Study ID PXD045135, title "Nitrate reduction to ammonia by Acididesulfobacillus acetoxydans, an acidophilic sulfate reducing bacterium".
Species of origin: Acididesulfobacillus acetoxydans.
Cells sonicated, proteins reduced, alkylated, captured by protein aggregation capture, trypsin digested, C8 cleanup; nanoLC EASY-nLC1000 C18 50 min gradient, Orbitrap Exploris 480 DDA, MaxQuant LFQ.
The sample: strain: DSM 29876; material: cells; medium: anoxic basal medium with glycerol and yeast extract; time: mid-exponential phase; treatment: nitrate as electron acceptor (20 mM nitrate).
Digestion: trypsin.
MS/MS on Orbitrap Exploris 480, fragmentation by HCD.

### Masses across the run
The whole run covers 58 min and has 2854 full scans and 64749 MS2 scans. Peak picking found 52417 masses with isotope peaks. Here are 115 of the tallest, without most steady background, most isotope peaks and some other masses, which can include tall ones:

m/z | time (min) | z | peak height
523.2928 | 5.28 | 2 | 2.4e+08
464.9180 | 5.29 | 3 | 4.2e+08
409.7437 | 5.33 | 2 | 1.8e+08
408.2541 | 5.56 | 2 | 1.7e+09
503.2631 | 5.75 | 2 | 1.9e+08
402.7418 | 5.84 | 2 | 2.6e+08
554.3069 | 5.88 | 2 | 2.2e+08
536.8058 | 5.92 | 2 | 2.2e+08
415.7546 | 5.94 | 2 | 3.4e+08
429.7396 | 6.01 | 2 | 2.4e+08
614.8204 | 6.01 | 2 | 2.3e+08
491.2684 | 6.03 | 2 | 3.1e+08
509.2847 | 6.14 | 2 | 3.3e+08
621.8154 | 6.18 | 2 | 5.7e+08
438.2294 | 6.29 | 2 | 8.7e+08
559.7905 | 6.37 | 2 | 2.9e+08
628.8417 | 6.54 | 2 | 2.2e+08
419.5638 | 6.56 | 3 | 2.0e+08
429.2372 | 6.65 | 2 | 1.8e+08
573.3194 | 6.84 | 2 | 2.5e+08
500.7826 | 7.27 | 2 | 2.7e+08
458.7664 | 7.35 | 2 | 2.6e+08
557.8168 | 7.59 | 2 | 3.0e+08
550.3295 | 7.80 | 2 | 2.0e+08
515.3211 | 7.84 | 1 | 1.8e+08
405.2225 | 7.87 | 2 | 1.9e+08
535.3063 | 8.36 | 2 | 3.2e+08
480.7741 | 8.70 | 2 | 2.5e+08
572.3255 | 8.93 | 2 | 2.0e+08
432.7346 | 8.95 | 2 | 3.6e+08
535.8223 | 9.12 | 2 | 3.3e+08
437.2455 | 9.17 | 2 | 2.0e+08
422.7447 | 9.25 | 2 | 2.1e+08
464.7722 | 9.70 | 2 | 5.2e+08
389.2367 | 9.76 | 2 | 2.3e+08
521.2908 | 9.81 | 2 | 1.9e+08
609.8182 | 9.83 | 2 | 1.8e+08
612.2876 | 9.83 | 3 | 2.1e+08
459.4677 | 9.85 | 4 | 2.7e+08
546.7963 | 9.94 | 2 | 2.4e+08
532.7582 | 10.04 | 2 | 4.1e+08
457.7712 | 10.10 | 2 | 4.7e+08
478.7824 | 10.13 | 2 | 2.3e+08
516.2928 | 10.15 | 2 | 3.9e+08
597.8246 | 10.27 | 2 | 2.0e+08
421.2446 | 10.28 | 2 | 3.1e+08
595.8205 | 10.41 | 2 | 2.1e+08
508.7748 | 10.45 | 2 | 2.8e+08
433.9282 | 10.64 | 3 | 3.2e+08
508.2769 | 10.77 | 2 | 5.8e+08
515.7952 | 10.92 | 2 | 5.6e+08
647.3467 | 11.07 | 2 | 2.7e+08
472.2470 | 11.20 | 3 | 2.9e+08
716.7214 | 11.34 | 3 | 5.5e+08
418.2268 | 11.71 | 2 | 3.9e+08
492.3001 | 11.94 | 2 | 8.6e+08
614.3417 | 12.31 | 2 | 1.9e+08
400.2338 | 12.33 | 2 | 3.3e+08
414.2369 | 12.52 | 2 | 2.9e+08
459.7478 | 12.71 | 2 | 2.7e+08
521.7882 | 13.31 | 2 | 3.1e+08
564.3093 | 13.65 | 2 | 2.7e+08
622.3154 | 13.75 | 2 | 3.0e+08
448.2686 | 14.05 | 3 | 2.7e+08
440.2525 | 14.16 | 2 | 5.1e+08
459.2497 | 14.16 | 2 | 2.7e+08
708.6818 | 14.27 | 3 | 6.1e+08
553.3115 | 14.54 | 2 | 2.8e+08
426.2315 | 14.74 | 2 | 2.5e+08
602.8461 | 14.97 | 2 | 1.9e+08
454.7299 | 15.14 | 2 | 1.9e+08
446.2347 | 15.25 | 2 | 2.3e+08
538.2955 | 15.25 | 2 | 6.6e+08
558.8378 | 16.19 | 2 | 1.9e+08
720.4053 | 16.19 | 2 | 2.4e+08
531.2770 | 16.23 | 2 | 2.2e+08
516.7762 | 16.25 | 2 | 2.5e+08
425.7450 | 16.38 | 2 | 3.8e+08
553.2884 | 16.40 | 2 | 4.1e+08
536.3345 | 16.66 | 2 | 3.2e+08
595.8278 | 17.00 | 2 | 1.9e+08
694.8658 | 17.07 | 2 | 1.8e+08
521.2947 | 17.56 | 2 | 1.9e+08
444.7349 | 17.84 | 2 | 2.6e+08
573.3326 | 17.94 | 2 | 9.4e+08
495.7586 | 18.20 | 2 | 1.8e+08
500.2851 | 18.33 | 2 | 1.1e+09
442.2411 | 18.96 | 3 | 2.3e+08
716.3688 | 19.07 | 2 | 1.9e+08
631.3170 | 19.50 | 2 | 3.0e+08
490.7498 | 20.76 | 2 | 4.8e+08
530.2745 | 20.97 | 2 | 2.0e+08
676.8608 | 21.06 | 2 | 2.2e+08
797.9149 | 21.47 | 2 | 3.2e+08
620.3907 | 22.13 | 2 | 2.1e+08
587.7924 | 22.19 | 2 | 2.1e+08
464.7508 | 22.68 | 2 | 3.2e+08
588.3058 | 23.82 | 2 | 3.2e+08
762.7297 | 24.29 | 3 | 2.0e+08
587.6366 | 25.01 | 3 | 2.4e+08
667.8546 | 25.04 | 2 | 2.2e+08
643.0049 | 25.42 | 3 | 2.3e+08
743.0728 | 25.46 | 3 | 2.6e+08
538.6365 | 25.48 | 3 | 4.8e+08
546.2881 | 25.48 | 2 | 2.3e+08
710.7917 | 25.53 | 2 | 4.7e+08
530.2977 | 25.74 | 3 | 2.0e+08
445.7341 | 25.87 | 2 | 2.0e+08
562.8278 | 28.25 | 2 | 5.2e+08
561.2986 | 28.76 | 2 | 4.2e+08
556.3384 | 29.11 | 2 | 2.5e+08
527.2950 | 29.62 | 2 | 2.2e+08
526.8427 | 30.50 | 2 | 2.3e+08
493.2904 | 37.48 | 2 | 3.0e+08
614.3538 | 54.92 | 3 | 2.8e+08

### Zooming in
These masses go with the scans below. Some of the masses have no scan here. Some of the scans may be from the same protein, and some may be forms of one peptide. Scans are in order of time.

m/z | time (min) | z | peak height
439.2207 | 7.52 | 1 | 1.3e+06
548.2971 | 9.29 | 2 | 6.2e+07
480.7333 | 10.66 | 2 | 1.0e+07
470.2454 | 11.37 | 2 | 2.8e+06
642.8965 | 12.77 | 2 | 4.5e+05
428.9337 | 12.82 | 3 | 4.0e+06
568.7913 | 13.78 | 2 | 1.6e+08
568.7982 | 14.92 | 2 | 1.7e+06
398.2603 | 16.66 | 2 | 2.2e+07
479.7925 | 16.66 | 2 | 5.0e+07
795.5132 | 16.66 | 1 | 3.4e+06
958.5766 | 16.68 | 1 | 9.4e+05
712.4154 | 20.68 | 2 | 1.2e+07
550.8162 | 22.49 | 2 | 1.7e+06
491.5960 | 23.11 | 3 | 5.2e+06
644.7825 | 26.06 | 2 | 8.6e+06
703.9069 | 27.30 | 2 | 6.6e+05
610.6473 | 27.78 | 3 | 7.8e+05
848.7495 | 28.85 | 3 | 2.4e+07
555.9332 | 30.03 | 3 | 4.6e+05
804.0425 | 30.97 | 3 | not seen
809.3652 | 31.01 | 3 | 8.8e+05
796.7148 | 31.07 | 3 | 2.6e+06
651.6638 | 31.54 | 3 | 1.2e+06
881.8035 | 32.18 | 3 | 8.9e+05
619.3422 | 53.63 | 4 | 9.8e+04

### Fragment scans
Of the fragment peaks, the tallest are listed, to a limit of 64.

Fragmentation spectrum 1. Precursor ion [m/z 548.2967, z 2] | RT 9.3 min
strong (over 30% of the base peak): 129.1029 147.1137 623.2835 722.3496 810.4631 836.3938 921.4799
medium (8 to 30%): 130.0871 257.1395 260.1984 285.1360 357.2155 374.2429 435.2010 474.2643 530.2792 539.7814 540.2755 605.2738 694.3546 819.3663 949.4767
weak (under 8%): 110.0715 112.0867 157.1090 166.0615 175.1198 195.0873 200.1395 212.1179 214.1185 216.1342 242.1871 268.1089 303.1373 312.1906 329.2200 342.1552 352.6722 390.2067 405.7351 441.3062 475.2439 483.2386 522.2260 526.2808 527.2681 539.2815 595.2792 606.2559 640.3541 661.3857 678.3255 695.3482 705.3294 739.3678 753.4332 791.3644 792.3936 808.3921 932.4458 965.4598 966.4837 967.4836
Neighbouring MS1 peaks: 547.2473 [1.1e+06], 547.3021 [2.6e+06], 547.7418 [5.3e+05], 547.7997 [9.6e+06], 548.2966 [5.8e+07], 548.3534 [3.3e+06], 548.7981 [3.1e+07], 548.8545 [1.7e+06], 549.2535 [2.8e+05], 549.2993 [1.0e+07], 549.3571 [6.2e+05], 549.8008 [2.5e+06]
Fragment ions: 112.0867 -> immonium R-NH3 | 129.1029 -> y(1)-H2O | 130.0871 -> y(1)-NH3 | 147.1137 -> y(1) | 214.1185 -> internal VN | 242.1871 -> y(2)-H2O | 260.1984 -> y(2) | 303.1373 -> b(5)-H2O²⁺ | 352.6722 -> b(6)-H2O²⁺ | 357.2155 -> y(3)-NH3 | 374.2429 -> y(3) | 435.2010 -> b(3) | 475.2439 -> b(8)²⁺ | 539.7814 -> p-NH3²⁺ | 605.2738 -> b(5)-H2O | 606.2559 -> b(5)-NH3 | 623.2835 -> b(5) | 661.3857 -> y(6) | 694.3546 -> a(6) | 705.3294 -> b(6)-NH3 | 722.3496 -> b(6) | 819.3663 -> b(7)-NH3 | 836.3938 -> b(7) | 921.4799 -> y(8)-H2O | 932.4458 -> b(8)-NH3 | 949.4767 -> b(8)
Candidate sequences:
- RYDSTVNLK (confidence 99%)
Likely also present: FHGLLHSGAR/2 at m/z 547.80, with 175.1198 -> y(1) | 285.1360 -> b(2) | 342.1552 -> b(3) | 527.2681 -> y(5) | 640.3541 -> y(6) | 810.4631 -> y(8)

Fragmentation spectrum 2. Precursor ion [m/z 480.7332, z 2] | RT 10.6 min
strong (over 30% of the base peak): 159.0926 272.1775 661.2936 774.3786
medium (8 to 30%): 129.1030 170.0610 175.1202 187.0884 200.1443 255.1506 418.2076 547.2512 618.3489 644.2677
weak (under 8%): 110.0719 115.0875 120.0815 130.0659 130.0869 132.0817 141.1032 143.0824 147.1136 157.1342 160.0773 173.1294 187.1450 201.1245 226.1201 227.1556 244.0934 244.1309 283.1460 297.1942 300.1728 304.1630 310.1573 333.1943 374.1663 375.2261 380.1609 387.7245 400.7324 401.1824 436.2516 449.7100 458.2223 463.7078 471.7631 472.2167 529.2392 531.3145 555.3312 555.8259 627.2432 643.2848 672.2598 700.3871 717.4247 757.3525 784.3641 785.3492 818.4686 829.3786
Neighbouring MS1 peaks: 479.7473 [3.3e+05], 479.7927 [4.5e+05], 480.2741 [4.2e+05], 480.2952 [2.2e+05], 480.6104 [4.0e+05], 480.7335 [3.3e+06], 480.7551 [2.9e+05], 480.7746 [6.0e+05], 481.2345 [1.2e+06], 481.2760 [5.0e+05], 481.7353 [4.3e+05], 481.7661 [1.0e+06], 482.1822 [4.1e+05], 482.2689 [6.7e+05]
Fragment ions: 159.0926 -> immonium W | 175.1202 -> y(1) | 244.0934 -> internal NE | 272.1775 -> a(2) | 300.1728 -> b(2) | 304.1630 -> y(2) | 401.1824 -> y(3)-NH3 | 418.2076 -> y(3) | 472.2167 -> p-NH3²⁺ | 529.2392 -> y(4)-H2O | 547.2512 -> y(4) | 643.2848 -> y(5)-H2O | 644.2677 -> y(5)-NH3 | 661.2936 -> y(5) | 757.3525 -> y(6)-NH3 | 774.3786 -> y(6)
Candidate sequences:
- WINENER (confidence 99%)

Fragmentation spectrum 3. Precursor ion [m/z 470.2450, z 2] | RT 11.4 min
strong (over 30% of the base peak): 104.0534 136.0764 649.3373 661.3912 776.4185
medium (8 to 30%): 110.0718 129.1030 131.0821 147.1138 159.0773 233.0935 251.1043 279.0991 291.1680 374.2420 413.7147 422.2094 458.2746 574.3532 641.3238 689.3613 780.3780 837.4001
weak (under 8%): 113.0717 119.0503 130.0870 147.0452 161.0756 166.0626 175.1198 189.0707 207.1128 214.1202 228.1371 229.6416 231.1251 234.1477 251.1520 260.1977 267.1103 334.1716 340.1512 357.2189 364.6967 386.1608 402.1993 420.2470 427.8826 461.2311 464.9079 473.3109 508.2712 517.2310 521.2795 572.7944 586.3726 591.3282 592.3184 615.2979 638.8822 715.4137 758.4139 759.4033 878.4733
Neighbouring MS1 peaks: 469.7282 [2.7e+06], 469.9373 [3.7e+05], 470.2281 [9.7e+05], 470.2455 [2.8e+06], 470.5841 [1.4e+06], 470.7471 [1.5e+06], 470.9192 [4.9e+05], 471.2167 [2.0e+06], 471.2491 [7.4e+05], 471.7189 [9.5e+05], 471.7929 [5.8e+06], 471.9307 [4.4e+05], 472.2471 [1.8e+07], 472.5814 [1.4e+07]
Against scan 1, this peptide measures about 156.10 Da lighter. Recurring here: that scan's y(1), y(2), y(3) and y(6). Shifted by that mass: scan 1's b(3) to 279.0991 (b(2) here).
Fragment ions: 129.1030 -> y(1)-H2O | 130.0870 -> y(1)-NH3 | 136.0764 -> immonium Y | 147.1138 -> y(1) | 251.1043 -> a(2) | 260.1977 -> y(2) | 279.0991 -> b(2) | 357.2189 -> y(3)-NH3 | 374.2420 -> y(3) | 402.1993 -> internal STVN | 473.3109 -> y(4) | 574.3532 -> y(5) | 661.3912 -> y(6) | 758.4139 -> y(7)-H2O | 776.4185 -> y(7)
Candidate sequences:
- YDSTVNLK (confidence 99%)
Likely also present: TGMGAVMGSK/2 at m/z 469.73, with 159.0773 -> b(2) | 234.1477 -> y(2) | 291.1680 -> y(3) | 422.2094 -> y(4) | 521.2795 -> y(5) | 592.3184 -> y(6) | 649.3373 -> y(7) | 780.3780 -> y(8) | 837.4001 -> y(9)

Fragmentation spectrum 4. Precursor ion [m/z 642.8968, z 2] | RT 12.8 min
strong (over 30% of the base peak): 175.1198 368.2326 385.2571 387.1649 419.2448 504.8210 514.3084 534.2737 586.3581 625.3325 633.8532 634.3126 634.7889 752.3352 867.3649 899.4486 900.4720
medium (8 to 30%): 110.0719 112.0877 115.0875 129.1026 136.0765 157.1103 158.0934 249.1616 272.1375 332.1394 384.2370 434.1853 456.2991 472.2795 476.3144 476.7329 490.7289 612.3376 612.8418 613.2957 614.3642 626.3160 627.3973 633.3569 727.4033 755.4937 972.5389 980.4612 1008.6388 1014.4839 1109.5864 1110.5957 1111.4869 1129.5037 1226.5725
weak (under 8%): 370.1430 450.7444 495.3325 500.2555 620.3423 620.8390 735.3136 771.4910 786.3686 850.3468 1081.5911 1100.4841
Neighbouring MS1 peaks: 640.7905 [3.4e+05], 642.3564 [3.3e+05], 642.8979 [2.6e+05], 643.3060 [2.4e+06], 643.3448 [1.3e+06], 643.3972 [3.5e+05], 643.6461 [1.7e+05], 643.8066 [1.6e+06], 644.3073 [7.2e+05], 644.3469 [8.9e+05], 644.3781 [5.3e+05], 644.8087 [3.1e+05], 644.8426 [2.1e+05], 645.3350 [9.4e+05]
Fragment ions: 112.0877 -> immonium R-NH3 | 136.0765 -> immonium Y | 157.1103 -> y(1)-H2O | 158.0934 -> y(1)-NH3 | 175.1198 -> y(1) | 249.1616 -> a(2) | 476.3144 -> y(9)²⁺ | 504.8210 -> y(10)²⁺ | 514.3084 -> y(5) | 586.3581 -> y(11)²⁺ | 627.3973 -> y(6) | 755.4937 -> y(7) | 771.4910 -> b(7) | 1008.6388 -> y(10)
Candidate sequences:
- IYGPVKLPGKGR (confidence 99%)
Likely also present: RDDLHDDLMR/2 at m/z 643.31, with 272.1375 -> b(2) | 387.1649 -> b(3) | 419.2448 -> y(3) | 534.2737 -> y(4) | 752.3352 -> b(6) | 867.3649 -> b(7) | 899.4486 -> y(7) | 1111.4869 -> b(9) | 1129.5037 -> y(9)

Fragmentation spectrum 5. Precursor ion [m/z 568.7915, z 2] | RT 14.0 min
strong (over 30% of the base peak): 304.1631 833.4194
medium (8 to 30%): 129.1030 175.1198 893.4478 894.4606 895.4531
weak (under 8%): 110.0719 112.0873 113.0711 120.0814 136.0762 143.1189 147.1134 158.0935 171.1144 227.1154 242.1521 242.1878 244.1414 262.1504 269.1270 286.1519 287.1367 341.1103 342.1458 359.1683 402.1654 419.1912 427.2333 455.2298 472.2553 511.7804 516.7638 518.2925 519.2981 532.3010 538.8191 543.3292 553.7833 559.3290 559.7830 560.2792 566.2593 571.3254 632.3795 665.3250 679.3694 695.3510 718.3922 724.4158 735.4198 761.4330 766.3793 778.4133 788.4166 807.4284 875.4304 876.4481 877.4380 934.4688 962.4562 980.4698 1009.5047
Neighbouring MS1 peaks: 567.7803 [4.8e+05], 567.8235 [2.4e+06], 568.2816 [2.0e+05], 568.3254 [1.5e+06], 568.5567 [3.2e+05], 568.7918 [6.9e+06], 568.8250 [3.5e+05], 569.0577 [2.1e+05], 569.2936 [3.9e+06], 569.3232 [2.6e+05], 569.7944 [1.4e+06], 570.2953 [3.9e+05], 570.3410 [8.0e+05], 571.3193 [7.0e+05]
Fragment ions: 112.0873 -> immonium R-NH3 | 120.0814 -> immonium F | 158.0935 -> y(1)-NH3 | 175.1198 -> y(1) | 227.1154 -> b(2)-NH3 | 244.1414 -> b(2) | 286.1519 -> y(2)-H2O | 287.1367 -> y(2)-NH3 | 304.1631 -> y(2) | 342.1458 -> b(3)-NH3 | 359.1683 -> b(3) | 402.1654 -> y(3)-NH3 | 419.1912 -> y(3) | 455.2298 -> b(4)-NH3 | 472.2553 -> b(4) | 516.7638 -> y(8)-NH3²⁺ | 543.3292 -> a(5) | 559.7830 -> p-H2O²⁺ | 560.2792 -> p-NH3²⁺ | 566.2593 -> y(4) | 571.3254 -> b(5) | 665.3250 -> y(5) | 718.3922 -> b(6) | 778.4133 -> y(6) | 833.4194 -> b(7) | 875.4304 -> y(7)-H2O | 893.4478 -> y(7) | 934.4688 -> a(8) | 962.4562 -> b(8)
Candidate sequences:
- SRDIVFDER (confidence 99%)

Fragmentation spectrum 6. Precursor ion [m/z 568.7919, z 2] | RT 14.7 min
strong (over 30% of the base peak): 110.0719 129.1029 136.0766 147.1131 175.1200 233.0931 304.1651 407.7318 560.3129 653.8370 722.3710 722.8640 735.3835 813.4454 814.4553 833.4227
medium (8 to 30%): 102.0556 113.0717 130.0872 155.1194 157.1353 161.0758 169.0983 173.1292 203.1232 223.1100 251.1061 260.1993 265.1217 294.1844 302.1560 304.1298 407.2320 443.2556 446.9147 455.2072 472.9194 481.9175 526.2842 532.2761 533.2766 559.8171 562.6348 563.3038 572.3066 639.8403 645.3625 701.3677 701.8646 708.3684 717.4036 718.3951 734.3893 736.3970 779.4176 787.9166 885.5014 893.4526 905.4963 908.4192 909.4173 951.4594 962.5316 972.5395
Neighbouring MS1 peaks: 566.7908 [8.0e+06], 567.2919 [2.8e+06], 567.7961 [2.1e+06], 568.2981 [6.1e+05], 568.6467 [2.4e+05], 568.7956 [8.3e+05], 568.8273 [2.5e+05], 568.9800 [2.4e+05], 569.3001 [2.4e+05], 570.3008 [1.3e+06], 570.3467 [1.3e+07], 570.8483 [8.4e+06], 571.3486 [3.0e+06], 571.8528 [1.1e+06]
The same precursor as scan 5. Recurring here: that scan's b(6), b(7), y(1), y(2) and y(7).
Fragment ions: 102.0556 -> immonium E | 175.1200 -> y(1) | 304.1651 -> y(2) | 701.3677 -> b(6)-NH3 | 718.3951 -> b(6) | 833.4227 -> b(7) | 893.4526 -> y(7)
Candidate sequences:
- SRDIVFDER (confidence 95%)

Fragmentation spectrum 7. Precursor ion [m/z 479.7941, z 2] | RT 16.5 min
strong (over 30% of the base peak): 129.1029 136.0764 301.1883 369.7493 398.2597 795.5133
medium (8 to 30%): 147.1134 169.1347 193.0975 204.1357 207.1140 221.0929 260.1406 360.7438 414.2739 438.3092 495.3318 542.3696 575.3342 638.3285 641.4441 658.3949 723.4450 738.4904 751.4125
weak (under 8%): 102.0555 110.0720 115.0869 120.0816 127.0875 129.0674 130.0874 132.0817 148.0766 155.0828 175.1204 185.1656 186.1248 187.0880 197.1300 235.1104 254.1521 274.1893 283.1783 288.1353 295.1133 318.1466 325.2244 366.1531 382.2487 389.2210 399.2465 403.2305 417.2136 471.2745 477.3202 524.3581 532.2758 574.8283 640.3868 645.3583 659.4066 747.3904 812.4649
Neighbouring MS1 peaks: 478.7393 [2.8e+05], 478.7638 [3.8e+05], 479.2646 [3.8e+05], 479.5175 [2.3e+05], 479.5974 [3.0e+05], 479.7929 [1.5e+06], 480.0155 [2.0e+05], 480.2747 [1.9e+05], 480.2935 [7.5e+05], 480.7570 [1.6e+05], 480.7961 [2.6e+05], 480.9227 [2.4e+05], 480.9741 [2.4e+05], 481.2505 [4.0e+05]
Fragment ions: 127.0875 -> internal GP-CO | 129.1029 -> y(1)-H2O | 130.0874 -> y(1)-NH3 | 136.0764 -> immonium Y | 147.1134 -> y(1) | 155.0828 -> internal GP | 169.1347 -> internal PV-CO | 186.1248 -> y(2)-H2O | 193.0975 -> a(2) | 197.1300 -> internal PV | 204.1357 -> y(2) | 221.0929 -> b(2) | 254.1521 -> internal GPV | 283.1783 -> y(3)-H2O | 301.1883 -> y(3) | 318.1466 -> b(3) | 325.2244 -> internal PVK | 369.7493 -> y(7)²⁺ | 382.2487 -> internal GPVK | 389.2210 -> a(4) | 398.2597 -> y(8)²⁺ | 414.2739 -> y(4) | 417.2136 -> b(4) | 438.3092 -> internal PVKL | 471.2745 -> p-NH3²⁺ | 542.3696 -> y(5) | 640.3868 -> b(6)-H2O | 658.3949 -> b(6) | 738.4904 -> y(7) | 795.5133 -> y(8) | 812.4649 -> b(8)
Candidate sequences:
- YGPVKLPGK (confidence 99%)

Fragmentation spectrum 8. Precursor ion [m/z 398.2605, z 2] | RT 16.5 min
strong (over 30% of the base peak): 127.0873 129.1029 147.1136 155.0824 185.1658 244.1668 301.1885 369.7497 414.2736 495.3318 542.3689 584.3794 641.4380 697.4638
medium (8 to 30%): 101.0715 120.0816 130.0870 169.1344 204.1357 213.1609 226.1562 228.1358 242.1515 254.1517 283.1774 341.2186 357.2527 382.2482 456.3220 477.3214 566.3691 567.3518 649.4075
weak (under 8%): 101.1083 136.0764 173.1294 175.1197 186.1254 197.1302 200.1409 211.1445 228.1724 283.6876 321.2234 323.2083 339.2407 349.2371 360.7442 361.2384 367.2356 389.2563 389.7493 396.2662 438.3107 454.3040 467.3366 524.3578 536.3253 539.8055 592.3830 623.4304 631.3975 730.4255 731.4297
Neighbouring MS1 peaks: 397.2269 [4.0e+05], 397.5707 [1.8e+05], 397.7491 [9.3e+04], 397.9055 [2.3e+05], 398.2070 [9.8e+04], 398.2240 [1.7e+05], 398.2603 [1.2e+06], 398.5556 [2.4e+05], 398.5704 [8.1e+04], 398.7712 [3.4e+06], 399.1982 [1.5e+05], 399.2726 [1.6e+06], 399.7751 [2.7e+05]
Compared with scan 7, the neutral mass is about 163.07 Da lighter. The two peak together, so the shorter may have broken off the longer in the ion source. Recurring here: that scan's y(1), y(2), y(3), y(4), y(5) and y(7)²⁺. Shifted by that mass: scan 7's b(3) to 155.0824 (b(2) here), b(4) to 254.1517 (b(3) here), b(6) to 495.3318 (b(5) here), b(8) to 649.4075 (b(7) here).
Fragment ions: 101.1083 -> immonium K | 127.0873 -> a(2) | 129.1029 -> y(1)-H2O | 130.0870 -> y(1)-NH3 | 147.1136 -> y(1) | 155.0824 -> b(2) | 169.1344 -> internal PV-CO | 186.1254 -> y(2)-H2O | 197.1302 -> internal PV | 204.1357 -> y(2) | 211.1445 -> internal LP | 226.1562 -> a(3) | 228.1724 -> internal VK | 254.1517 -> b(3) | 283.1774 -> y(3)-H2O | 301.1885 -> y(3) | 321.2234 -> y(6)²⁺ | 339.2407 -> internal KLP | 361.2384 -> y(7)-NH3²⁺ | 369.7497 -> y(7)²⁺ | 382.2482 -> b(4) | 389.2563 -> p-H2O²⁺ | 389.7493 -> p-NH3²⁺ | 396.2662 -> y(4)-H2O | 414.2736 -> y(4) | 438.3107 -> internal PVKL | 467.3366 -> a(5) | 477.3214 -> b(5)-H2O | 495.3318 -> b(5) | 542.3689 -> y(5) | 592.3830 -> b(6) | 631.3975 -> b(7)-H2O | 641.4380 -> y(6) | 649.4075 -> b(7)
Candidate sequences:
- GPVKLPGK (confidence 99%)

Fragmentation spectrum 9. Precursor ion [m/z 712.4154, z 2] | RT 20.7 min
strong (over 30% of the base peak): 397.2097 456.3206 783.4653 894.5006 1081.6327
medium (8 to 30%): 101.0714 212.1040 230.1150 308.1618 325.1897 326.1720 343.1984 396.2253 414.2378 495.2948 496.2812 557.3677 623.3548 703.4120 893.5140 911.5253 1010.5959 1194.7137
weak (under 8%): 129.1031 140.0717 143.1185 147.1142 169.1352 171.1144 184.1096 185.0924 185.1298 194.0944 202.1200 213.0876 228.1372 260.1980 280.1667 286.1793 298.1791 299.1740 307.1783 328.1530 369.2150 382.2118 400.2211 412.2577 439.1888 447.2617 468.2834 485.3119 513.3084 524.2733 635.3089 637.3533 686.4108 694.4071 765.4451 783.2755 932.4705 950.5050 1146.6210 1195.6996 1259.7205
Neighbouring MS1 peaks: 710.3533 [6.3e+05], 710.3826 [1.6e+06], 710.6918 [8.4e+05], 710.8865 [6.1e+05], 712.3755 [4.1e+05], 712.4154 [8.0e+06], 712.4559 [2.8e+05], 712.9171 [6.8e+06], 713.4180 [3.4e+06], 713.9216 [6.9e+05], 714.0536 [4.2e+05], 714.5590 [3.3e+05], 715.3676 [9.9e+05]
Fragment ions: 101.0714 -> a(1) | 129.1031 -> y(1)-H2O | 143.1185 -> internal AV-CO | 147.1142 -> y(1) | 171.1144 -> internal AV | 185.1298 -> internal IA | 202.1200 -> a(2) | 212.1040 -> b(2)-H2O | 213.0876 -> b(2)-NH3 | 228.1372 -> internal VQ | 230.1150 -> b(2) | 260.1980 -> y(2) | 280.1667 -> internal TPV-H2O | 286.1793 -> internal TIA | 298.1791 -> internal TPV | 299.1740 -> internal AVQ | 325.1897 -> b(3)-H2O | 326.1720 -> b(3)-NH3 | 328.1530 -> internal PET | 343.1984 -> b(3) | 396.2253 -> b(4)-H2O | 397.2097 -> b(4)-NH3 | 412.2577 -> internal IAVQ | 414.2378 -> b(4) | 447.2617 -> y(8)-H2O²⁺ | 456.3206 -> y(4) | 485.3119 -> a(5) | 495.2948 -> b(5)-H2O | 496.2812 -> b(5)-NH3 | 513.3084 -> b(5) | 524.2733 -> internal PETPV | 557.3677 -> y(5) | 623.3548 -> b(6)-H2O | 686.4108 -> y(6) | 703.4120 -> p-H2O²⁺ | 783.4653 -> y(7) | 893.5140 -> y(8)-H2O | 894.5006 -> y(8)-NH3 | 911.5253 -> y(8) | 950.5050 -> b(9)-H2O | 1010.5959 -> y(9) | 1081.6327 -> y(10) | 1146.6210 -> b(11)-H2O | 1194.7137 -> y(11) | 1259.7205 -> b(12)-H2O
Candidate sequences:
- QTIAVQPETPVLK (confidence 99%)

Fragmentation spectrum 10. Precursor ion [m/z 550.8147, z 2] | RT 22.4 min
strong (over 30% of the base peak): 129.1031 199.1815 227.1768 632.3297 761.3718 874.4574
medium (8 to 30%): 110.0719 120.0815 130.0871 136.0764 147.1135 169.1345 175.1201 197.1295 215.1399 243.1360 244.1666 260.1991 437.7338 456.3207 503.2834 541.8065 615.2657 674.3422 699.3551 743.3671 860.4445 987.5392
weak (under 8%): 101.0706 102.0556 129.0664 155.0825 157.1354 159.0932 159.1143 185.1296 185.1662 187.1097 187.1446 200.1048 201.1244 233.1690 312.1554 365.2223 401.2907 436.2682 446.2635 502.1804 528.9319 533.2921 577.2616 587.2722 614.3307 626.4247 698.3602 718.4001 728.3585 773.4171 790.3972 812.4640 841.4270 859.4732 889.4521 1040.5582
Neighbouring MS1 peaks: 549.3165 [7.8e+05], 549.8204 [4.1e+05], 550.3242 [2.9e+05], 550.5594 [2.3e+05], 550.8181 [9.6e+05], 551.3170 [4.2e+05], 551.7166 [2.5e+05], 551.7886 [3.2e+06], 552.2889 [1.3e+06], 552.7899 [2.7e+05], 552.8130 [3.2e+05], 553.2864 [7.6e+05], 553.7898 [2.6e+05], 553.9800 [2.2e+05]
Fragment ions: 102.0556 -> immonium E | 129.1031 -> y(1)-H2O | 130.0871 -> y(1)-NH3 | 147.1135 -> y(1) | 199.1815 -> a(2) | 215.1399 -> internal LE-CO | 227.1768 -> b(2) | 243.1360 -> internal LE | 260.1991 -> y(2) | 437.7338 -> y(8)²⁺ | 446.2635 -> y(4) | 503.2834 -> y(5) | 541.8065 -> p-H2O²⁺ | 632.3297 -> y(6) | 743.3671 -> y(7)-H2O | 761.3718 -> y(7) | 841.4270 -> b(8) | 874.4574 -> y(8) | 987.5392 -> y(9)
Candidate sequences:
- LLLEEGGEIK (confidence 99%)

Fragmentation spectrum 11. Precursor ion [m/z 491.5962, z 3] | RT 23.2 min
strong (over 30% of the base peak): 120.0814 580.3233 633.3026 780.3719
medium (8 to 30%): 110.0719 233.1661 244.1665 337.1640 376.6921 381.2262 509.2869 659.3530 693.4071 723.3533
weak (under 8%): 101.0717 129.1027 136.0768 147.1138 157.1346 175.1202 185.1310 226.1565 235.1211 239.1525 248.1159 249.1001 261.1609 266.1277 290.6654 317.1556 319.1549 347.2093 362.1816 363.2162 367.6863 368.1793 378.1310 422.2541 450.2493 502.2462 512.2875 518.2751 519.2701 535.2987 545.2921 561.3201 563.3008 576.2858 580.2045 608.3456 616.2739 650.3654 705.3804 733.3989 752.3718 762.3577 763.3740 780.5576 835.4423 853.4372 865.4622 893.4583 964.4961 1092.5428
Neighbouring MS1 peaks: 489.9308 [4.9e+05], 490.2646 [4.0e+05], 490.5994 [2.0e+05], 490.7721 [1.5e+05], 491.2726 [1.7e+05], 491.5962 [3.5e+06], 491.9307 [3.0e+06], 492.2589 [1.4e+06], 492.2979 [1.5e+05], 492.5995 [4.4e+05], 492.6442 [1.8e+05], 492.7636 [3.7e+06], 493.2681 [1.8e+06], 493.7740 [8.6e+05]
Fragment ions: 101.0717 -> immonium Q | 110.0719 -> immonium H | 120.0814 -> immonium F | 129.1027 -> y(1)-H2O | 147.1138 -> y(1) | 157.1346 -> internal LA-CO | 185.1310 -> internal LA | 226.1565 -> y(2)-H2O | 233.1661 -> internal FL-CO | 235.1211 -> internal HP | 239.1525 -> b(2)-NH3 | 244.1665 -> y(2) | 261.1609 -> internal FL | 266.1277 -> internal QH | 290.6654 -> y(5)²⁺ | 317.1556 -> b(5)²⁺ | 337.1640 -> internal AQH | 347.2093 -> y(6)²⁺ | 363.2162 -> y(3)-H2O | 378.1310 -> internal FDD | 381.2262 -> y(3) | 450.2493 -> internal LAQH | 509.2869 -> y(4) | 518.2751 -> b(4) | 563.3008 -> y(5)-NH3 | 580.3233 -> y(5) | 616.2739 -> b(5)-NH3 | 633.3026 -> b(5) | 693.4071 -> y(6) | 752.3718 -> a(6) | 762.3577 -> b(6)-H2O | 780.3719 -> b(6) | 865.4622 -> a(7) | 893.4583 -> b(7) | 964.4961 -> b(8) | 1092.5428 -> b(9)
Candidate sequences:
- VRFDDFLAQHPK (confidence 99%)

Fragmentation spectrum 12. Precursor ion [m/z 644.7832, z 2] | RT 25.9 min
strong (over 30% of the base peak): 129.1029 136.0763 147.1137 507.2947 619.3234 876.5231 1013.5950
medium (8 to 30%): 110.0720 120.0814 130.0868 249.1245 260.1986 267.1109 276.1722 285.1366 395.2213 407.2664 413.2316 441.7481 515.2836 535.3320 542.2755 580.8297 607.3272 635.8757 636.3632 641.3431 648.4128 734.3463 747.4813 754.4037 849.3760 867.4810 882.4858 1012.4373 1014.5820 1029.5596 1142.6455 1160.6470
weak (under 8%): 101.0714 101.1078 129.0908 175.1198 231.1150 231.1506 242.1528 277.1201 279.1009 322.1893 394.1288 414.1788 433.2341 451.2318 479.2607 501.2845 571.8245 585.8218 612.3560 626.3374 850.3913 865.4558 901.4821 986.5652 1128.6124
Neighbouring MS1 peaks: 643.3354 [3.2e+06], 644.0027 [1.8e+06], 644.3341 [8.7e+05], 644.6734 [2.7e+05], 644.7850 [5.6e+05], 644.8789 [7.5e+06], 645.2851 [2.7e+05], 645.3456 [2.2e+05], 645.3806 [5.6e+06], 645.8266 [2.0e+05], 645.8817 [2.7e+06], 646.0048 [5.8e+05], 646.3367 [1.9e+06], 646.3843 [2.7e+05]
Fragment ions: 120.0814 -> immonium F | 136.0763 -> immonium Y | 175.1198 -> y(1) | 249.1245 -> a(2) | 277.1201 -> b(2) | 322.1893 -> y(2) | 451.2318 -> y(3) | 619.3234 -> y(5) | 734.3463 -> y(6) | 849.3760 -> y(7) | 1012.4373 -> y(8)
Candidate sequences:
- EFYDDPAEFR (confidence 99%)
Likely also present: KFHEVLQFLK/2 at m/z 644.88, with 147.1137 -> y(1) | 260.1986 -> y(2) | 276.1722 -> b(2) | 407.2664 -> y(3) | 413.2316 -> b(3) | 542.2755 -> b(4) | 641.3431 -> b(5) | 648.4128 -> y(5) | 747.4813 -> y(6) | 876.5231 -> y(7) | 882.4858 -> b(7) | 1029.5596 -> b(8) | 1142.6455 -> b(9) | 1160.6470 -> y(9)

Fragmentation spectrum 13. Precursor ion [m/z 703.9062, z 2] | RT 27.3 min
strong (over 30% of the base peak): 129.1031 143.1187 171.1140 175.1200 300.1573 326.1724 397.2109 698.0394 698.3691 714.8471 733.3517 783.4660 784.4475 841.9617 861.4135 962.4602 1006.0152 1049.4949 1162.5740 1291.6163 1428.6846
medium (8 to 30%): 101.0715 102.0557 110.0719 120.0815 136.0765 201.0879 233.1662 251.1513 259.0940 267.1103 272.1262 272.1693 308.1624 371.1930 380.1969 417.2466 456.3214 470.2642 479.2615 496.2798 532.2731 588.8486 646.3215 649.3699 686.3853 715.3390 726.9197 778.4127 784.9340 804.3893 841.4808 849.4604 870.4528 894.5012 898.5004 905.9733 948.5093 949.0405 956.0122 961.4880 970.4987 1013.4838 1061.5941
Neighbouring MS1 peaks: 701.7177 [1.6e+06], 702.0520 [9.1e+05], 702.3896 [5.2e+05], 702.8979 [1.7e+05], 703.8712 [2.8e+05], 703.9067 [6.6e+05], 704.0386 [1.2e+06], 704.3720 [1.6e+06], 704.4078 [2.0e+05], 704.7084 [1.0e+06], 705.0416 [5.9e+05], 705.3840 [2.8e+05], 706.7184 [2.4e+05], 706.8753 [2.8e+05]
Against scan 9, this peptide measures about 17.02 Da lighter. The peaks in common include that scan's y(4) and y(7). Moved by the same mass: that scan's b(3) to 326.1724, b(4) to 397.2109, b(5) to 496.2798.
Fragment ions: 101.0715 -> immonium Q | 102.0557 -> immonium E | 129.1031 -> y(1)-H2O | 308.1624 -> b(3)-H2O | 326.1724 -> b(3) | 397.2109 -> b(4) | 456.3214 -> y(4) | 496.2798 -> b(5) | 783.4660 -> y(7) | 894.5012 -> y(8)-NH3
Candidate sequences:
- (-17.03)-QTIAVQPETPVLK (confidence 90%)
Likely also present: VAEAVVLHEISTGASNDLER/3 at m/z 704.04, with 171.1140 -> b(2) | 175.1200 -> y(1) | 300.1573 -> b(3) | 371.1930 -> b(4) | 417.2466 -> y(3) | 470.2642 -> b(5) | 532.2731 -> y(4) | 646.3215 -> y(5) | 733.3517 -> y(6) | 804.3893 -> y(7) | 861.4135 -> y(8) | 962.4602 -> y(9) | 1049.4949 -> y(10) | 1162.5740 -> y(11) | 1291.6163 -> y(12) | 1428.6846 -> y(13)

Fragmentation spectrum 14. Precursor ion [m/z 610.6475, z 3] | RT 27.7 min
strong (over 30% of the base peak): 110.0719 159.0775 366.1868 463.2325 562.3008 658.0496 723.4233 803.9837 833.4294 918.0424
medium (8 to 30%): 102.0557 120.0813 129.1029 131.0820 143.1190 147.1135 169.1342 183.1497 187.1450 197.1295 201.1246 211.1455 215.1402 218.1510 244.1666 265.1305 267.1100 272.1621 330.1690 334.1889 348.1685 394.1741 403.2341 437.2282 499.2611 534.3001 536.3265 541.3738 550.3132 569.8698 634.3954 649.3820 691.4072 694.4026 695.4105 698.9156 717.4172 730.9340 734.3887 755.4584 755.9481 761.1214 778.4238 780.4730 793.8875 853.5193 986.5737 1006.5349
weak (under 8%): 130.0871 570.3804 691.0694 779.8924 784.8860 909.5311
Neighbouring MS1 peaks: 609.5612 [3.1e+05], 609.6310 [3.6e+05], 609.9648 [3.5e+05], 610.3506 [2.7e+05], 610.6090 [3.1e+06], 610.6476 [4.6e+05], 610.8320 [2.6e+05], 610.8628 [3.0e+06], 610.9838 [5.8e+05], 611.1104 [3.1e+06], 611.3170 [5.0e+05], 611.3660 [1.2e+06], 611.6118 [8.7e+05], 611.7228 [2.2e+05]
Fragment ions: 102.0557 -> immonium E | 120.0813 -> immonium F | 129.1029 -> y(1)-H2O | 130.0871 -> y(1)-NH3 | 147.1135 -> y(1) | 244.1666 -> y(2) | 499.2611 -> y(8)²⁺ | 784.8860 -> b(13)-H2O²⁺ | 793.8875 -> b(13)²⁺
Candidate sequences:
- SRDIVFDERSFFSPK (confidence 60%)

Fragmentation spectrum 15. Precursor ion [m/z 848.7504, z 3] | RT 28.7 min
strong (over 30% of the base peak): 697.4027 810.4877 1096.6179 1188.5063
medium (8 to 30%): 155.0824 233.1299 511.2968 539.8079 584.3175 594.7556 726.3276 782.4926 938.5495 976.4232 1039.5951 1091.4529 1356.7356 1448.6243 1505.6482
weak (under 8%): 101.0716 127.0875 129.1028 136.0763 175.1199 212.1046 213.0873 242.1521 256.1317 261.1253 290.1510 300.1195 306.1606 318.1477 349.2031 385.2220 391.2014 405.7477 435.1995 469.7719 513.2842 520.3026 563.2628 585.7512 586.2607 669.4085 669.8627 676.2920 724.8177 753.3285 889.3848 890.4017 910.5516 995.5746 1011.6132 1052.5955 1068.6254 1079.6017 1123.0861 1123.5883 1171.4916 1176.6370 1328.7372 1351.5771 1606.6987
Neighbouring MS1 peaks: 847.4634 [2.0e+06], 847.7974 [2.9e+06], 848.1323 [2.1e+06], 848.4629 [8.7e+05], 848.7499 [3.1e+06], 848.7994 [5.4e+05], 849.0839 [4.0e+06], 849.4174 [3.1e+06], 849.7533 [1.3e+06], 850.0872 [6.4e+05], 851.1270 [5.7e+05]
Fragment ions: 101.0716 -> immonium Q | 127.0875 -> b(2)-NH3²⁺ | 136.0763 -> immonium Y | 155.0824 -> internal GP | 175.1199 -> y(1) | 213.0873 -> internal PD | 233.1299 -> internal PY-CO | 242.1521 -> internal LQ | 256.1317 -> internal TGP | 261.1253 -> internal PY | 300.1195 -> internal PDS | 306.1606 -> y(2) | 318.1477 -> internal GPY | 349.2031 -> b(6)²⁺ | 385.2220 -> b(3) | 405.7477 -> b(7)²⁺ | 435.1995 -> y(3) | 469.7719 -> b(8)²⁺ | 511.2968 -> b(9)-H2O²⁺ | 513.2842 -> b(4) | 520.3026 -> b(9)²⁺ | 539.8079 -> b(10)-H2O²⁺ | 563.2628 -> y(4) | 584.3175 -> b(5) | 585.7512 -> y(9)-H2O²⁺ | 594.7556 -> y(9)²⁺ | 669.4085 -> a(6) | 669.8627 -> b(12)-H2O²⁺ | 676.2920 -> y(10)²⁺ | 697.4027 -> b(6) | 724.8177 -> y(11)²⁺ | 726.3276 -> y(5) | 753.3285 -> y(12)²⁺ | 782.4926 -> a(7) | 810.4877 -> b(7) | 889.3848 -> y(6) | 910.5516 -> a(8) | 938.5495 -> b(8) | 976.4232 -> y(7) | 1039.5951 -> b(9) | 1068.6254 -> a(10) | 1079.6017 -> b(10)-NH3 | 1091.4529 -> y(8) | 1096.6179 -> b(10) | 1171.4916 -> y(9)-NH3 | 1176.6370 -> b(11)-NH3 | 1188.5063 -> y(9) | 1328.7372 -> a(12) | 1351.5771 -> y(10) | 1356.7356 -> b(12) | 1448.6243 -> y(11) | 1505.6482 -> y(12) | 1606.6987 -> y(13)
Candidate sequences:
- RLDQALLQTGPYPDSYYQEMR (confidence 99%)

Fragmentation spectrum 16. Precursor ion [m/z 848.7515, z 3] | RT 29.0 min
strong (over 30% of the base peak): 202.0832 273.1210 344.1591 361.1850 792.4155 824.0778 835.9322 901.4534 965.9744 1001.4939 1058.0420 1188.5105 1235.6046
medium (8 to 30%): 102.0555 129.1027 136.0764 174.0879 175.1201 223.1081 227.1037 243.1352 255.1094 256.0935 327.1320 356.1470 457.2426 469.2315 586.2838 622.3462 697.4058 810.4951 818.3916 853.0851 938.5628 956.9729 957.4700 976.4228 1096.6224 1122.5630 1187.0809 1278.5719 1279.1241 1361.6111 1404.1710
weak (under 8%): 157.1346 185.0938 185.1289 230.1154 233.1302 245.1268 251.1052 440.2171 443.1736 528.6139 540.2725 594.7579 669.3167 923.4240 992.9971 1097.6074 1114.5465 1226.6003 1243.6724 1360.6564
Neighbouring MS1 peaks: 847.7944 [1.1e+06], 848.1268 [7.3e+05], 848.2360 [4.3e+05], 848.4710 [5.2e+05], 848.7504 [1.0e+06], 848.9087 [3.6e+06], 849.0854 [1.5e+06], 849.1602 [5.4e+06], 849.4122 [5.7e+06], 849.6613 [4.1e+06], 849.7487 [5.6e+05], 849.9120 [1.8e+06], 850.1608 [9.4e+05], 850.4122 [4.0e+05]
The same precursor as scan 15 and at about the same time. The peaks in common include scan 15's b(6), b(7), b(10), y(1), y(7), y(9) and y(9)²⁺.
Fragment ions: 102.0555 -> immonium E | 136.0764 -> immonium Y | 175.1201 -> y(1) | 594.7579 -> y(9)²⁺ | 697.4058 -> b(6) | 810.4951 -> b(7) | 901.4534 -> b(16)-NH3²⁺ | 976.4228 -> y(7) | 1096.6224 -> b(10) | 1188.5105 -> y(9)
Candidate sequences:
- RLDQALLQTGPYPDSYYQEMR (confidence 90%)
Likely also present: NSAALESYSPEELAEMSPQDAERLGIKDGER/4 at m/z 848.91, with 202.0832 -> b(2) | 273.1210 -> b(3) | 344.1591 -> b(4) | 361.1850 -> y(3) | 457.2426 -> b(5) | 923.4240 -> b(9)

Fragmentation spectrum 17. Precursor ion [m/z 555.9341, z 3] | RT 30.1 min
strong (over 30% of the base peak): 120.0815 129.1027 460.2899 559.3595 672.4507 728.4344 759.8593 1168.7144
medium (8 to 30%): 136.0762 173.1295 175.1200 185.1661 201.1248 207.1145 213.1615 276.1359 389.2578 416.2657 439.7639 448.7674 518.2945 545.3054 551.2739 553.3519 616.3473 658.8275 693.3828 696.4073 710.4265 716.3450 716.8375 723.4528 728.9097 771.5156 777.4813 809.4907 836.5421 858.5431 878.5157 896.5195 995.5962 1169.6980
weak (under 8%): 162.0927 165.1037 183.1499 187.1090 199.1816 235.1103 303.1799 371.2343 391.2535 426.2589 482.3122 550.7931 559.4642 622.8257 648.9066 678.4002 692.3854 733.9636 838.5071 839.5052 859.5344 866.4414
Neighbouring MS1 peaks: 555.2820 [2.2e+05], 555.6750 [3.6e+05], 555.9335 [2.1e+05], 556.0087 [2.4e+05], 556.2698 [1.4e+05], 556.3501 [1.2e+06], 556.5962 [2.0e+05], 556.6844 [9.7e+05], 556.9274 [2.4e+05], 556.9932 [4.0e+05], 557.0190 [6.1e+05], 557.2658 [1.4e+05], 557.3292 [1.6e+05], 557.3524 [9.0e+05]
Fragment ions: 120.0815 -> immonium F | 136.0762 -> immonium Y | 175.1200 -> y(1) | 207.1145 -> a(2) | 235.1103 -> b(2) | 303.1799 -> y(2) | 416.2657 -> y(3) | 545.3054 -> y(4) | 616.3473 -> y(5) | 658.8275 -> y(11)²⁺ | 716.3450 -> y(12)²⁺ | 759.8593 -> y(13)²⁺ | 866.4414 -> y(7)
Candidate sequences:
- FSDTDLVSYAEIQR with a sodium ion in place of a proton (+21.982 Da) (unlocalised) (confidence 90%)

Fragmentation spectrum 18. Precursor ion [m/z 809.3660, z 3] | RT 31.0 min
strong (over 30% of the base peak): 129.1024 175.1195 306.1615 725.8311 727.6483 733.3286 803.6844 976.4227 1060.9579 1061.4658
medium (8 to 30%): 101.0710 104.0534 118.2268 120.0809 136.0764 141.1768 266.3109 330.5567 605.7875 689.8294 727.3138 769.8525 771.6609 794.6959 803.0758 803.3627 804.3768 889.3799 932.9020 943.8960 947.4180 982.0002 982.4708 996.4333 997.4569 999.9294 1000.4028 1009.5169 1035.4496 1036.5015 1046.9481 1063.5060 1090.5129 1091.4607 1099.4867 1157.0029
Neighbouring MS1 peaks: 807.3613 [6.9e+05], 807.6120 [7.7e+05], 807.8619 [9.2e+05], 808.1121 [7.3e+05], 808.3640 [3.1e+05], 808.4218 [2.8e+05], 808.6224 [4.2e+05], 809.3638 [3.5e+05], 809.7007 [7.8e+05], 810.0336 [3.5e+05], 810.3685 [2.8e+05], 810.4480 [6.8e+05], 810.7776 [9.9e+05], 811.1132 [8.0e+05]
Fragment ions: 101.0710 -> immonium Q | 104.0534 -> immonium M | 136.0764 -> immonium Y | 175.1195 -> y(1) | 306.1615 -> y(2) | 733.3286 -> y(18)³⁺ | 803.3627 -> p-H2O³⁺ | 803.6844 -> p-NH3³⁺ | 889.3799 -> y(6) | 976.4227 -> y(7) | 999.9294 -> y(16)²⁺ | 1035.4496 -> y(17)²⁺ | 1099.4867 -> y(18)²⁺ | 1157.0029 -> y(19)²⁺
Candidate sequences:
- LDQALLQTGPYPDSYYQEMR with a calcium ion in place of two protons (+37.947 Da); the site is not settled (confidence 40%)

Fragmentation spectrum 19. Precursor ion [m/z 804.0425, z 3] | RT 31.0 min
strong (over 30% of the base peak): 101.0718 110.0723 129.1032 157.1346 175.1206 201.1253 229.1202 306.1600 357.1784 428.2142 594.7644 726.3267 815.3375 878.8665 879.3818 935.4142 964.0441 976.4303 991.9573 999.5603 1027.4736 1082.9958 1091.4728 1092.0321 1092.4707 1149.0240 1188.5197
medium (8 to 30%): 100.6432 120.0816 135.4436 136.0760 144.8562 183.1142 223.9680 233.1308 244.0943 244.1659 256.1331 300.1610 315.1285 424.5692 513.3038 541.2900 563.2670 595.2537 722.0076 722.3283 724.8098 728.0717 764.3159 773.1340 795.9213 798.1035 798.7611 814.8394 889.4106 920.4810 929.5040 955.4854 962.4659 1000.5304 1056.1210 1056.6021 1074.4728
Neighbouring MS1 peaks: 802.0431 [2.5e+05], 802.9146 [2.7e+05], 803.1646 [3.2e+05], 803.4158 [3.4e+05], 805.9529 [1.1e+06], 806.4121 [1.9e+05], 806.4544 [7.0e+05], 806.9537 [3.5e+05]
Fragment ions: -
Candidate sequences: unknown

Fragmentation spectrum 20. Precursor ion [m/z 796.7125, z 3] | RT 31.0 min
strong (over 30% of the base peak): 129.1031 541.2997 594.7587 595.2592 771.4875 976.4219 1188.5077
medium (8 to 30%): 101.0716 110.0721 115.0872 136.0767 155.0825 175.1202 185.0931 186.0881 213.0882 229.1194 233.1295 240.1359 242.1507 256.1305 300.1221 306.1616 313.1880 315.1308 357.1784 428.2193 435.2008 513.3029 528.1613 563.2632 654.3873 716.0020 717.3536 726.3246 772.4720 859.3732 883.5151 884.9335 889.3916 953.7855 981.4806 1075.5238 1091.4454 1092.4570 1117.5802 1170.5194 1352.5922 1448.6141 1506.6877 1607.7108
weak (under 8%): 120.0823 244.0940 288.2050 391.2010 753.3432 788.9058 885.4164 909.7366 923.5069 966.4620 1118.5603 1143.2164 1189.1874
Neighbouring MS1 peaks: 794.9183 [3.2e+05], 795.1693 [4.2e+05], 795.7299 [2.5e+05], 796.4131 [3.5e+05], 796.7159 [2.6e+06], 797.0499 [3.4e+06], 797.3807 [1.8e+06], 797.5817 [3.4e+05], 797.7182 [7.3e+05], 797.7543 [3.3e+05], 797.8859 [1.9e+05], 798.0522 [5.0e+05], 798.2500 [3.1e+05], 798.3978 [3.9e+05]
Against scan 15, this peptide measures about 156.11 Da lighter. The peaks in common include scan 15's y(4), y(5), y(6), y(7), y(8), y(9), y(9)²⁺ and y(11). Shifted by that mass: that scan's b(4) to 357.1784 (b(3) here), b(6) to 541.2997 (b(5) here), b(7) to 654.3873 (b(6) here).
Fragment ions: 101.0716 -> immonium Q | 136.0767 -> immonium Y | 155.0825 -> internal GP | 175.1202 -> y(1) | 185.0931 -> internal PD-CO | 213.0882 -> internal PD | 229.1194 -> b(2) | 242.1507 -> internal LQ | 244.0940 -> internal DQ | 256.1305 -> internal TGP | 300.1221 -> internal PDS | 306.1616 -> y(2) | 313.1880 -> internal QAL | 315.1308 -> internal DQA | 357.1784 -> b(3) | 428.2193 -> b(4) | 435.2008 -> y(3) | 513.3029 -> a(5) | 541.2997 -> b(5) | 563.2632 -> y(4) | 594.7587 -> y(9)²⁺ | 595.2592 -> y(9)²⁺ isotope | 654.3873 -> b(6) | 726.3246 -> y(5) | 859.3732 -> y(14)-NH3²⁺ | 889.3916 -> y(6) | 976.4219 -> y(7) | 1091.4454 -> y(8) | 1092.4570 -> y(8) isotope | 1188.5077 -> y(9) | 1448.6141 -> y(11)
Candidate sequences:
- LDQALLQTGPYPDSYYQEMR (confidence 99%)

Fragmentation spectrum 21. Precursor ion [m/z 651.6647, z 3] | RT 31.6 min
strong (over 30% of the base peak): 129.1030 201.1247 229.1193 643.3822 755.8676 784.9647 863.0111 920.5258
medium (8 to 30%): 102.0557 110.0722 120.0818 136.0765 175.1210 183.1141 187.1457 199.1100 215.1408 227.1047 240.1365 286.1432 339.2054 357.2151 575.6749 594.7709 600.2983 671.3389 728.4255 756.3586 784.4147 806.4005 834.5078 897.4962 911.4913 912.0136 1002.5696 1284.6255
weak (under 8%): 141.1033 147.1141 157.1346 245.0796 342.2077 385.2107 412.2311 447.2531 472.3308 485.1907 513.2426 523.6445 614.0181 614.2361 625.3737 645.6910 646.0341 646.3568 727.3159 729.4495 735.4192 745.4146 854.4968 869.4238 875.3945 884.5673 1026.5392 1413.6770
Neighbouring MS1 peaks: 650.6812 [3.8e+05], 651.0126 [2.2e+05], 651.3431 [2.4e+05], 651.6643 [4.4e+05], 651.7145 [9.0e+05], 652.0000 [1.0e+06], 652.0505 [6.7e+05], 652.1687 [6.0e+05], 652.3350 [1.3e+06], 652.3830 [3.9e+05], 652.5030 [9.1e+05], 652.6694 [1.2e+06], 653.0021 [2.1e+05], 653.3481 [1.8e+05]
Fragment ions: 102.0557 -> immonium E | 110.0722 -> immonium H | 129.1030 -> y(1)-H2O | 147.1141 -> y(1) | 201.1247 -> a(2) | 229.1193 -> b(2) | 342.2077 -> b(3) | 412.2311 -> y(3) | 485.1907 -> internal PEEE | 600.2983 -> y(5) | 614.2361 -> internal PEEEE | 671.3389 -> y(6) | 727.3159 -> internal PEEEEL | 755.8676 -> y(13)²⁺ | 784.4147 -> y(7) | 806.4005 -> y(14)²⁺ | 897.4962 -> y(8) | 1026.5392 -> y(9) | 1284.6255 -> y(11) | 1413.6770 -> y(12)
Candidate sequences:
- LDITPEEEELLAGMHQK (confidence 99%)

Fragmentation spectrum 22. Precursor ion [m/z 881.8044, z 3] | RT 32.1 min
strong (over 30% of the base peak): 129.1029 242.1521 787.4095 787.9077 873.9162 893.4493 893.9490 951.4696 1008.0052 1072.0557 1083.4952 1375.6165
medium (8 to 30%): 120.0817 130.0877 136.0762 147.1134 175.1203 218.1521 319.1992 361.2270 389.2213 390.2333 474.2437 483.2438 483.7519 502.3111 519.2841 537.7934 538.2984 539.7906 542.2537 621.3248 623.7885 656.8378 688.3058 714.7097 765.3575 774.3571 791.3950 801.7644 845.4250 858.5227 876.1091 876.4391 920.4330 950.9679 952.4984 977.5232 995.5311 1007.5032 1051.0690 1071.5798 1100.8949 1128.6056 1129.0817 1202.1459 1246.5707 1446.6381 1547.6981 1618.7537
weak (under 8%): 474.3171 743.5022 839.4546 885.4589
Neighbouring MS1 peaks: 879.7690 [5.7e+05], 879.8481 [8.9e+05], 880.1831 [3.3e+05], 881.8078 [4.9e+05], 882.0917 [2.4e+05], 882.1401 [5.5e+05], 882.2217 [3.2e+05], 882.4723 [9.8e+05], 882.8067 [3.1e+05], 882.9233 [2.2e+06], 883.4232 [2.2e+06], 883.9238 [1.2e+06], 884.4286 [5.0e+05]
Fragment ions: 120.0817 -> immonium F | 175.1203 -> y(1) | 242.1521 -> b(3) | 361.2270 -> a(4) | 389.2213 -> b(4) | 502.3111 -> b(5) | 537.7934 -> y(8)²⁺ | 538.2984 -> y(8)²⁺ isotope | 787.4095 -> y(13)²⁺ | 787.9077 -> y(13)²⁺ isotope | 858.5227 -> b(8) | 893.4493 -> y(15)²⁺ | 893.9490 -> y(15)²⁺ isotope | 950.9679 -> y(16)²⁺ | 951.4696 -> y(16)²⁺ isotope | 1007.5032 -> y(17)²⁺
Candidate sequences:
- GAIFLKIDPDIPSSDREPEQFLR (confidence 90%)

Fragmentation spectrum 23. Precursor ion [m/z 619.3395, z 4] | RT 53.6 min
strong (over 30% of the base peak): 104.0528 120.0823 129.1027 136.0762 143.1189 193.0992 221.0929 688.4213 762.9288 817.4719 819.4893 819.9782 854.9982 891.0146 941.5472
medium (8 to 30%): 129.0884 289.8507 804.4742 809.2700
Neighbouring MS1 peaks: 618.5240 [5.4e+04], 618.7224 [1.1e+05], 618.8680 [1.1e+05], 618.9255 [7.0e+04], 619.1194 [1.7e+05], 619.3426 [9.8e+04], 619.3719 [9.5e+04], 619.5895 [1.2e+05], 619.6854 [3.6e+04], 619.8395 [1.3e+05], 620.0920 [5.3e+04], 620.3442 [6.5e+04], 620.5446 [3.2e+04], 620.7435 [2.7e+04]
Fragment ions: 104.0528 -> immonium M | 136.0762 -> immonium Y | 193.0992 -> a(2) | 221.0929 -> b(2) | 762.9288 -> y(12)²⁺ | 804.4742 -> y(6) | 854.9982 -> y(14)²⁺
Candidate sequences:
- GYLMETAALDELLHLLKPQYR (confidence 60%)

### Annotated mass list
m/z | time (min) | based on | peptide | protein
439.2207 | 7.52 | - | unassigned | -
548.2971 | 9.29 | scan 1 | RYDSTVNLK | CBS domain (A0A8S0W586)
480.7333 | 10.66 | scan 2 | WINENER | FemABX peptidyl transferase family profile (A0A8S0Y1P3)
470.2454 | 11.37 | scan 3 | YDSTVNLK | CBS domain (A0A8S0W586)
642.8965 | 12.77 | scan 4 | IYGPVKLPGKGR | Sulphite reductase, subunit A (A0A8S0WIA2)
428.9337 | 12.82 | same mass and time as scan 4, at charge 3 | IYGPVKLPGKGR | Sulphite reductase, subunit A (A0A8S0WIA2)
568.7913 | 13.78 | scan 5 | SRDIVFDER | Sulphite reductase, subunit A (A0A8S0WIA2)
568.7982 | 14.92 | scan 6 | SRDIVFDER | Sulphite reductase, subunit A (A0A8S0WIA2)
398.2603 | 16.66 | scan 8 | GPVKLPGK | Sulphite reductase, subunit A (A0A8S0WIA2)
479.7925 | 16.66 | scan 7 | YGPVKLPGK | Sulphite reductase, subunit A (A0A8S0WIA2)
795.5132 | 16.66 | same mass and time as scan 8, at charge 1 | GPVKLPGK | Sulphite reductase, subunit A (A0A8S0WIA2)
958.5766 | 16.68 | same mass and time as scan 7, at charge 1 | YGPVKLPGK | Sulphite reductase, subunit A (A0A8S0WIA2)
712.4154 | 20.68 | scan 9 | QTIAVQPETPVLK | CBS domain (A0A8S0W586)
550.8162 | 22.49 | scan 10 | LLLEEGGEIK | FemABX peptidyl transferase family profile (A0A8S0Y1P3)
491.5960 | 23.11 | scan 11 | VRFDDFLAQHPK | FemABX peptidyl transferase family profile (A0A8S0Y1P3)
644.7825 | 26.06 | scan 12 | EFYDDPAEFR | CBS domain (A0A8S0W586)
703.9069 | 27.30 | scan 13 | (-17.03)-QTIAVQPETPVLK | CBS domain (A0A8S0W586)
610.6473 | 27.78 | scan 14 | SRDIVFDERSFFSPK (uncertain) | Sulphite reductase, subunit A (A0A8S0WIA2), if the peptide is right
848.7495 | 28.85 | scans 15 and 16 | RLDQALLQTGPYPDSYYQEMR | Sulphite reductase, subunit A (A0A8S0WIA2)
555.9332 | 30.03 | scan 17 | FSDTDLVSYAEIQR with a sodium ion in place of a proton (+21.982 Da) (unlocalised) | Sulphite reductase, subunit A (A0A8S0WIA2)
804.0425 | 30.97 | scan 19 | unassigned | -
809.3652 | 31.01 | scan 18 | LDQALLQTGPYPDSYYQEMR with a calcium ion in place of two protons (+37.947 Da); the site is not settled (only a guess) | Sulphite reductase, subunit A (A0A8S0WIA2), if the peptide is right
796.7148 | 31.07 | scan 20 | LDQALLQTGPYPDSYYQEMR | Sulphite reductase, subunit A (A0A8S0WIA2)
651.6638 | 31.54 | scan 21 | LDITPEEEELLAGMHQK | FemABX peptidyl transferase family profile (A0A8S0Y1P3)
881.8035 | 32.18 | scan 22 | GAIFLKIDPDIPSSDREPEQFLR | FemABX peptidyl transferase family profile (A0A8S0Y1P3)
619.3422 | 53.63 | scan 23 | GYLMETAALDELLHLLKPQYR (uncertain) | Sulphite reductase, subunit A (A0A8S0WIA2), if the peptide is right

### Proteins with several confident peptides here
- Scans 1, 3, 9, 12 and 13: 4 peptides of CBS domain (DEACI_0209, A0A8S0W586). These scans cover residues 63-72, 80-88 and 96-108 of its 151 residues.
- Scans 2, 10, 11, 21 and 22: 5 peptides of FemABX peptidyl transferase family profile (DEACI_0382, A0A8S0Y1P3). These scans cover residues 7-25, 48-57, 106-128 and 152-168 of its 382 residues.
- Scans 4, 5, 6, 7, 8, 15, 16, 17 and 20: 7 peptides of Sulphite reductase, subunit A (DEACI_4025, A0A8S0WIA2). These scans cover residues 23-57 and 105-125 of its 443 residues. Scans 14, 18 and 23 may belong here too.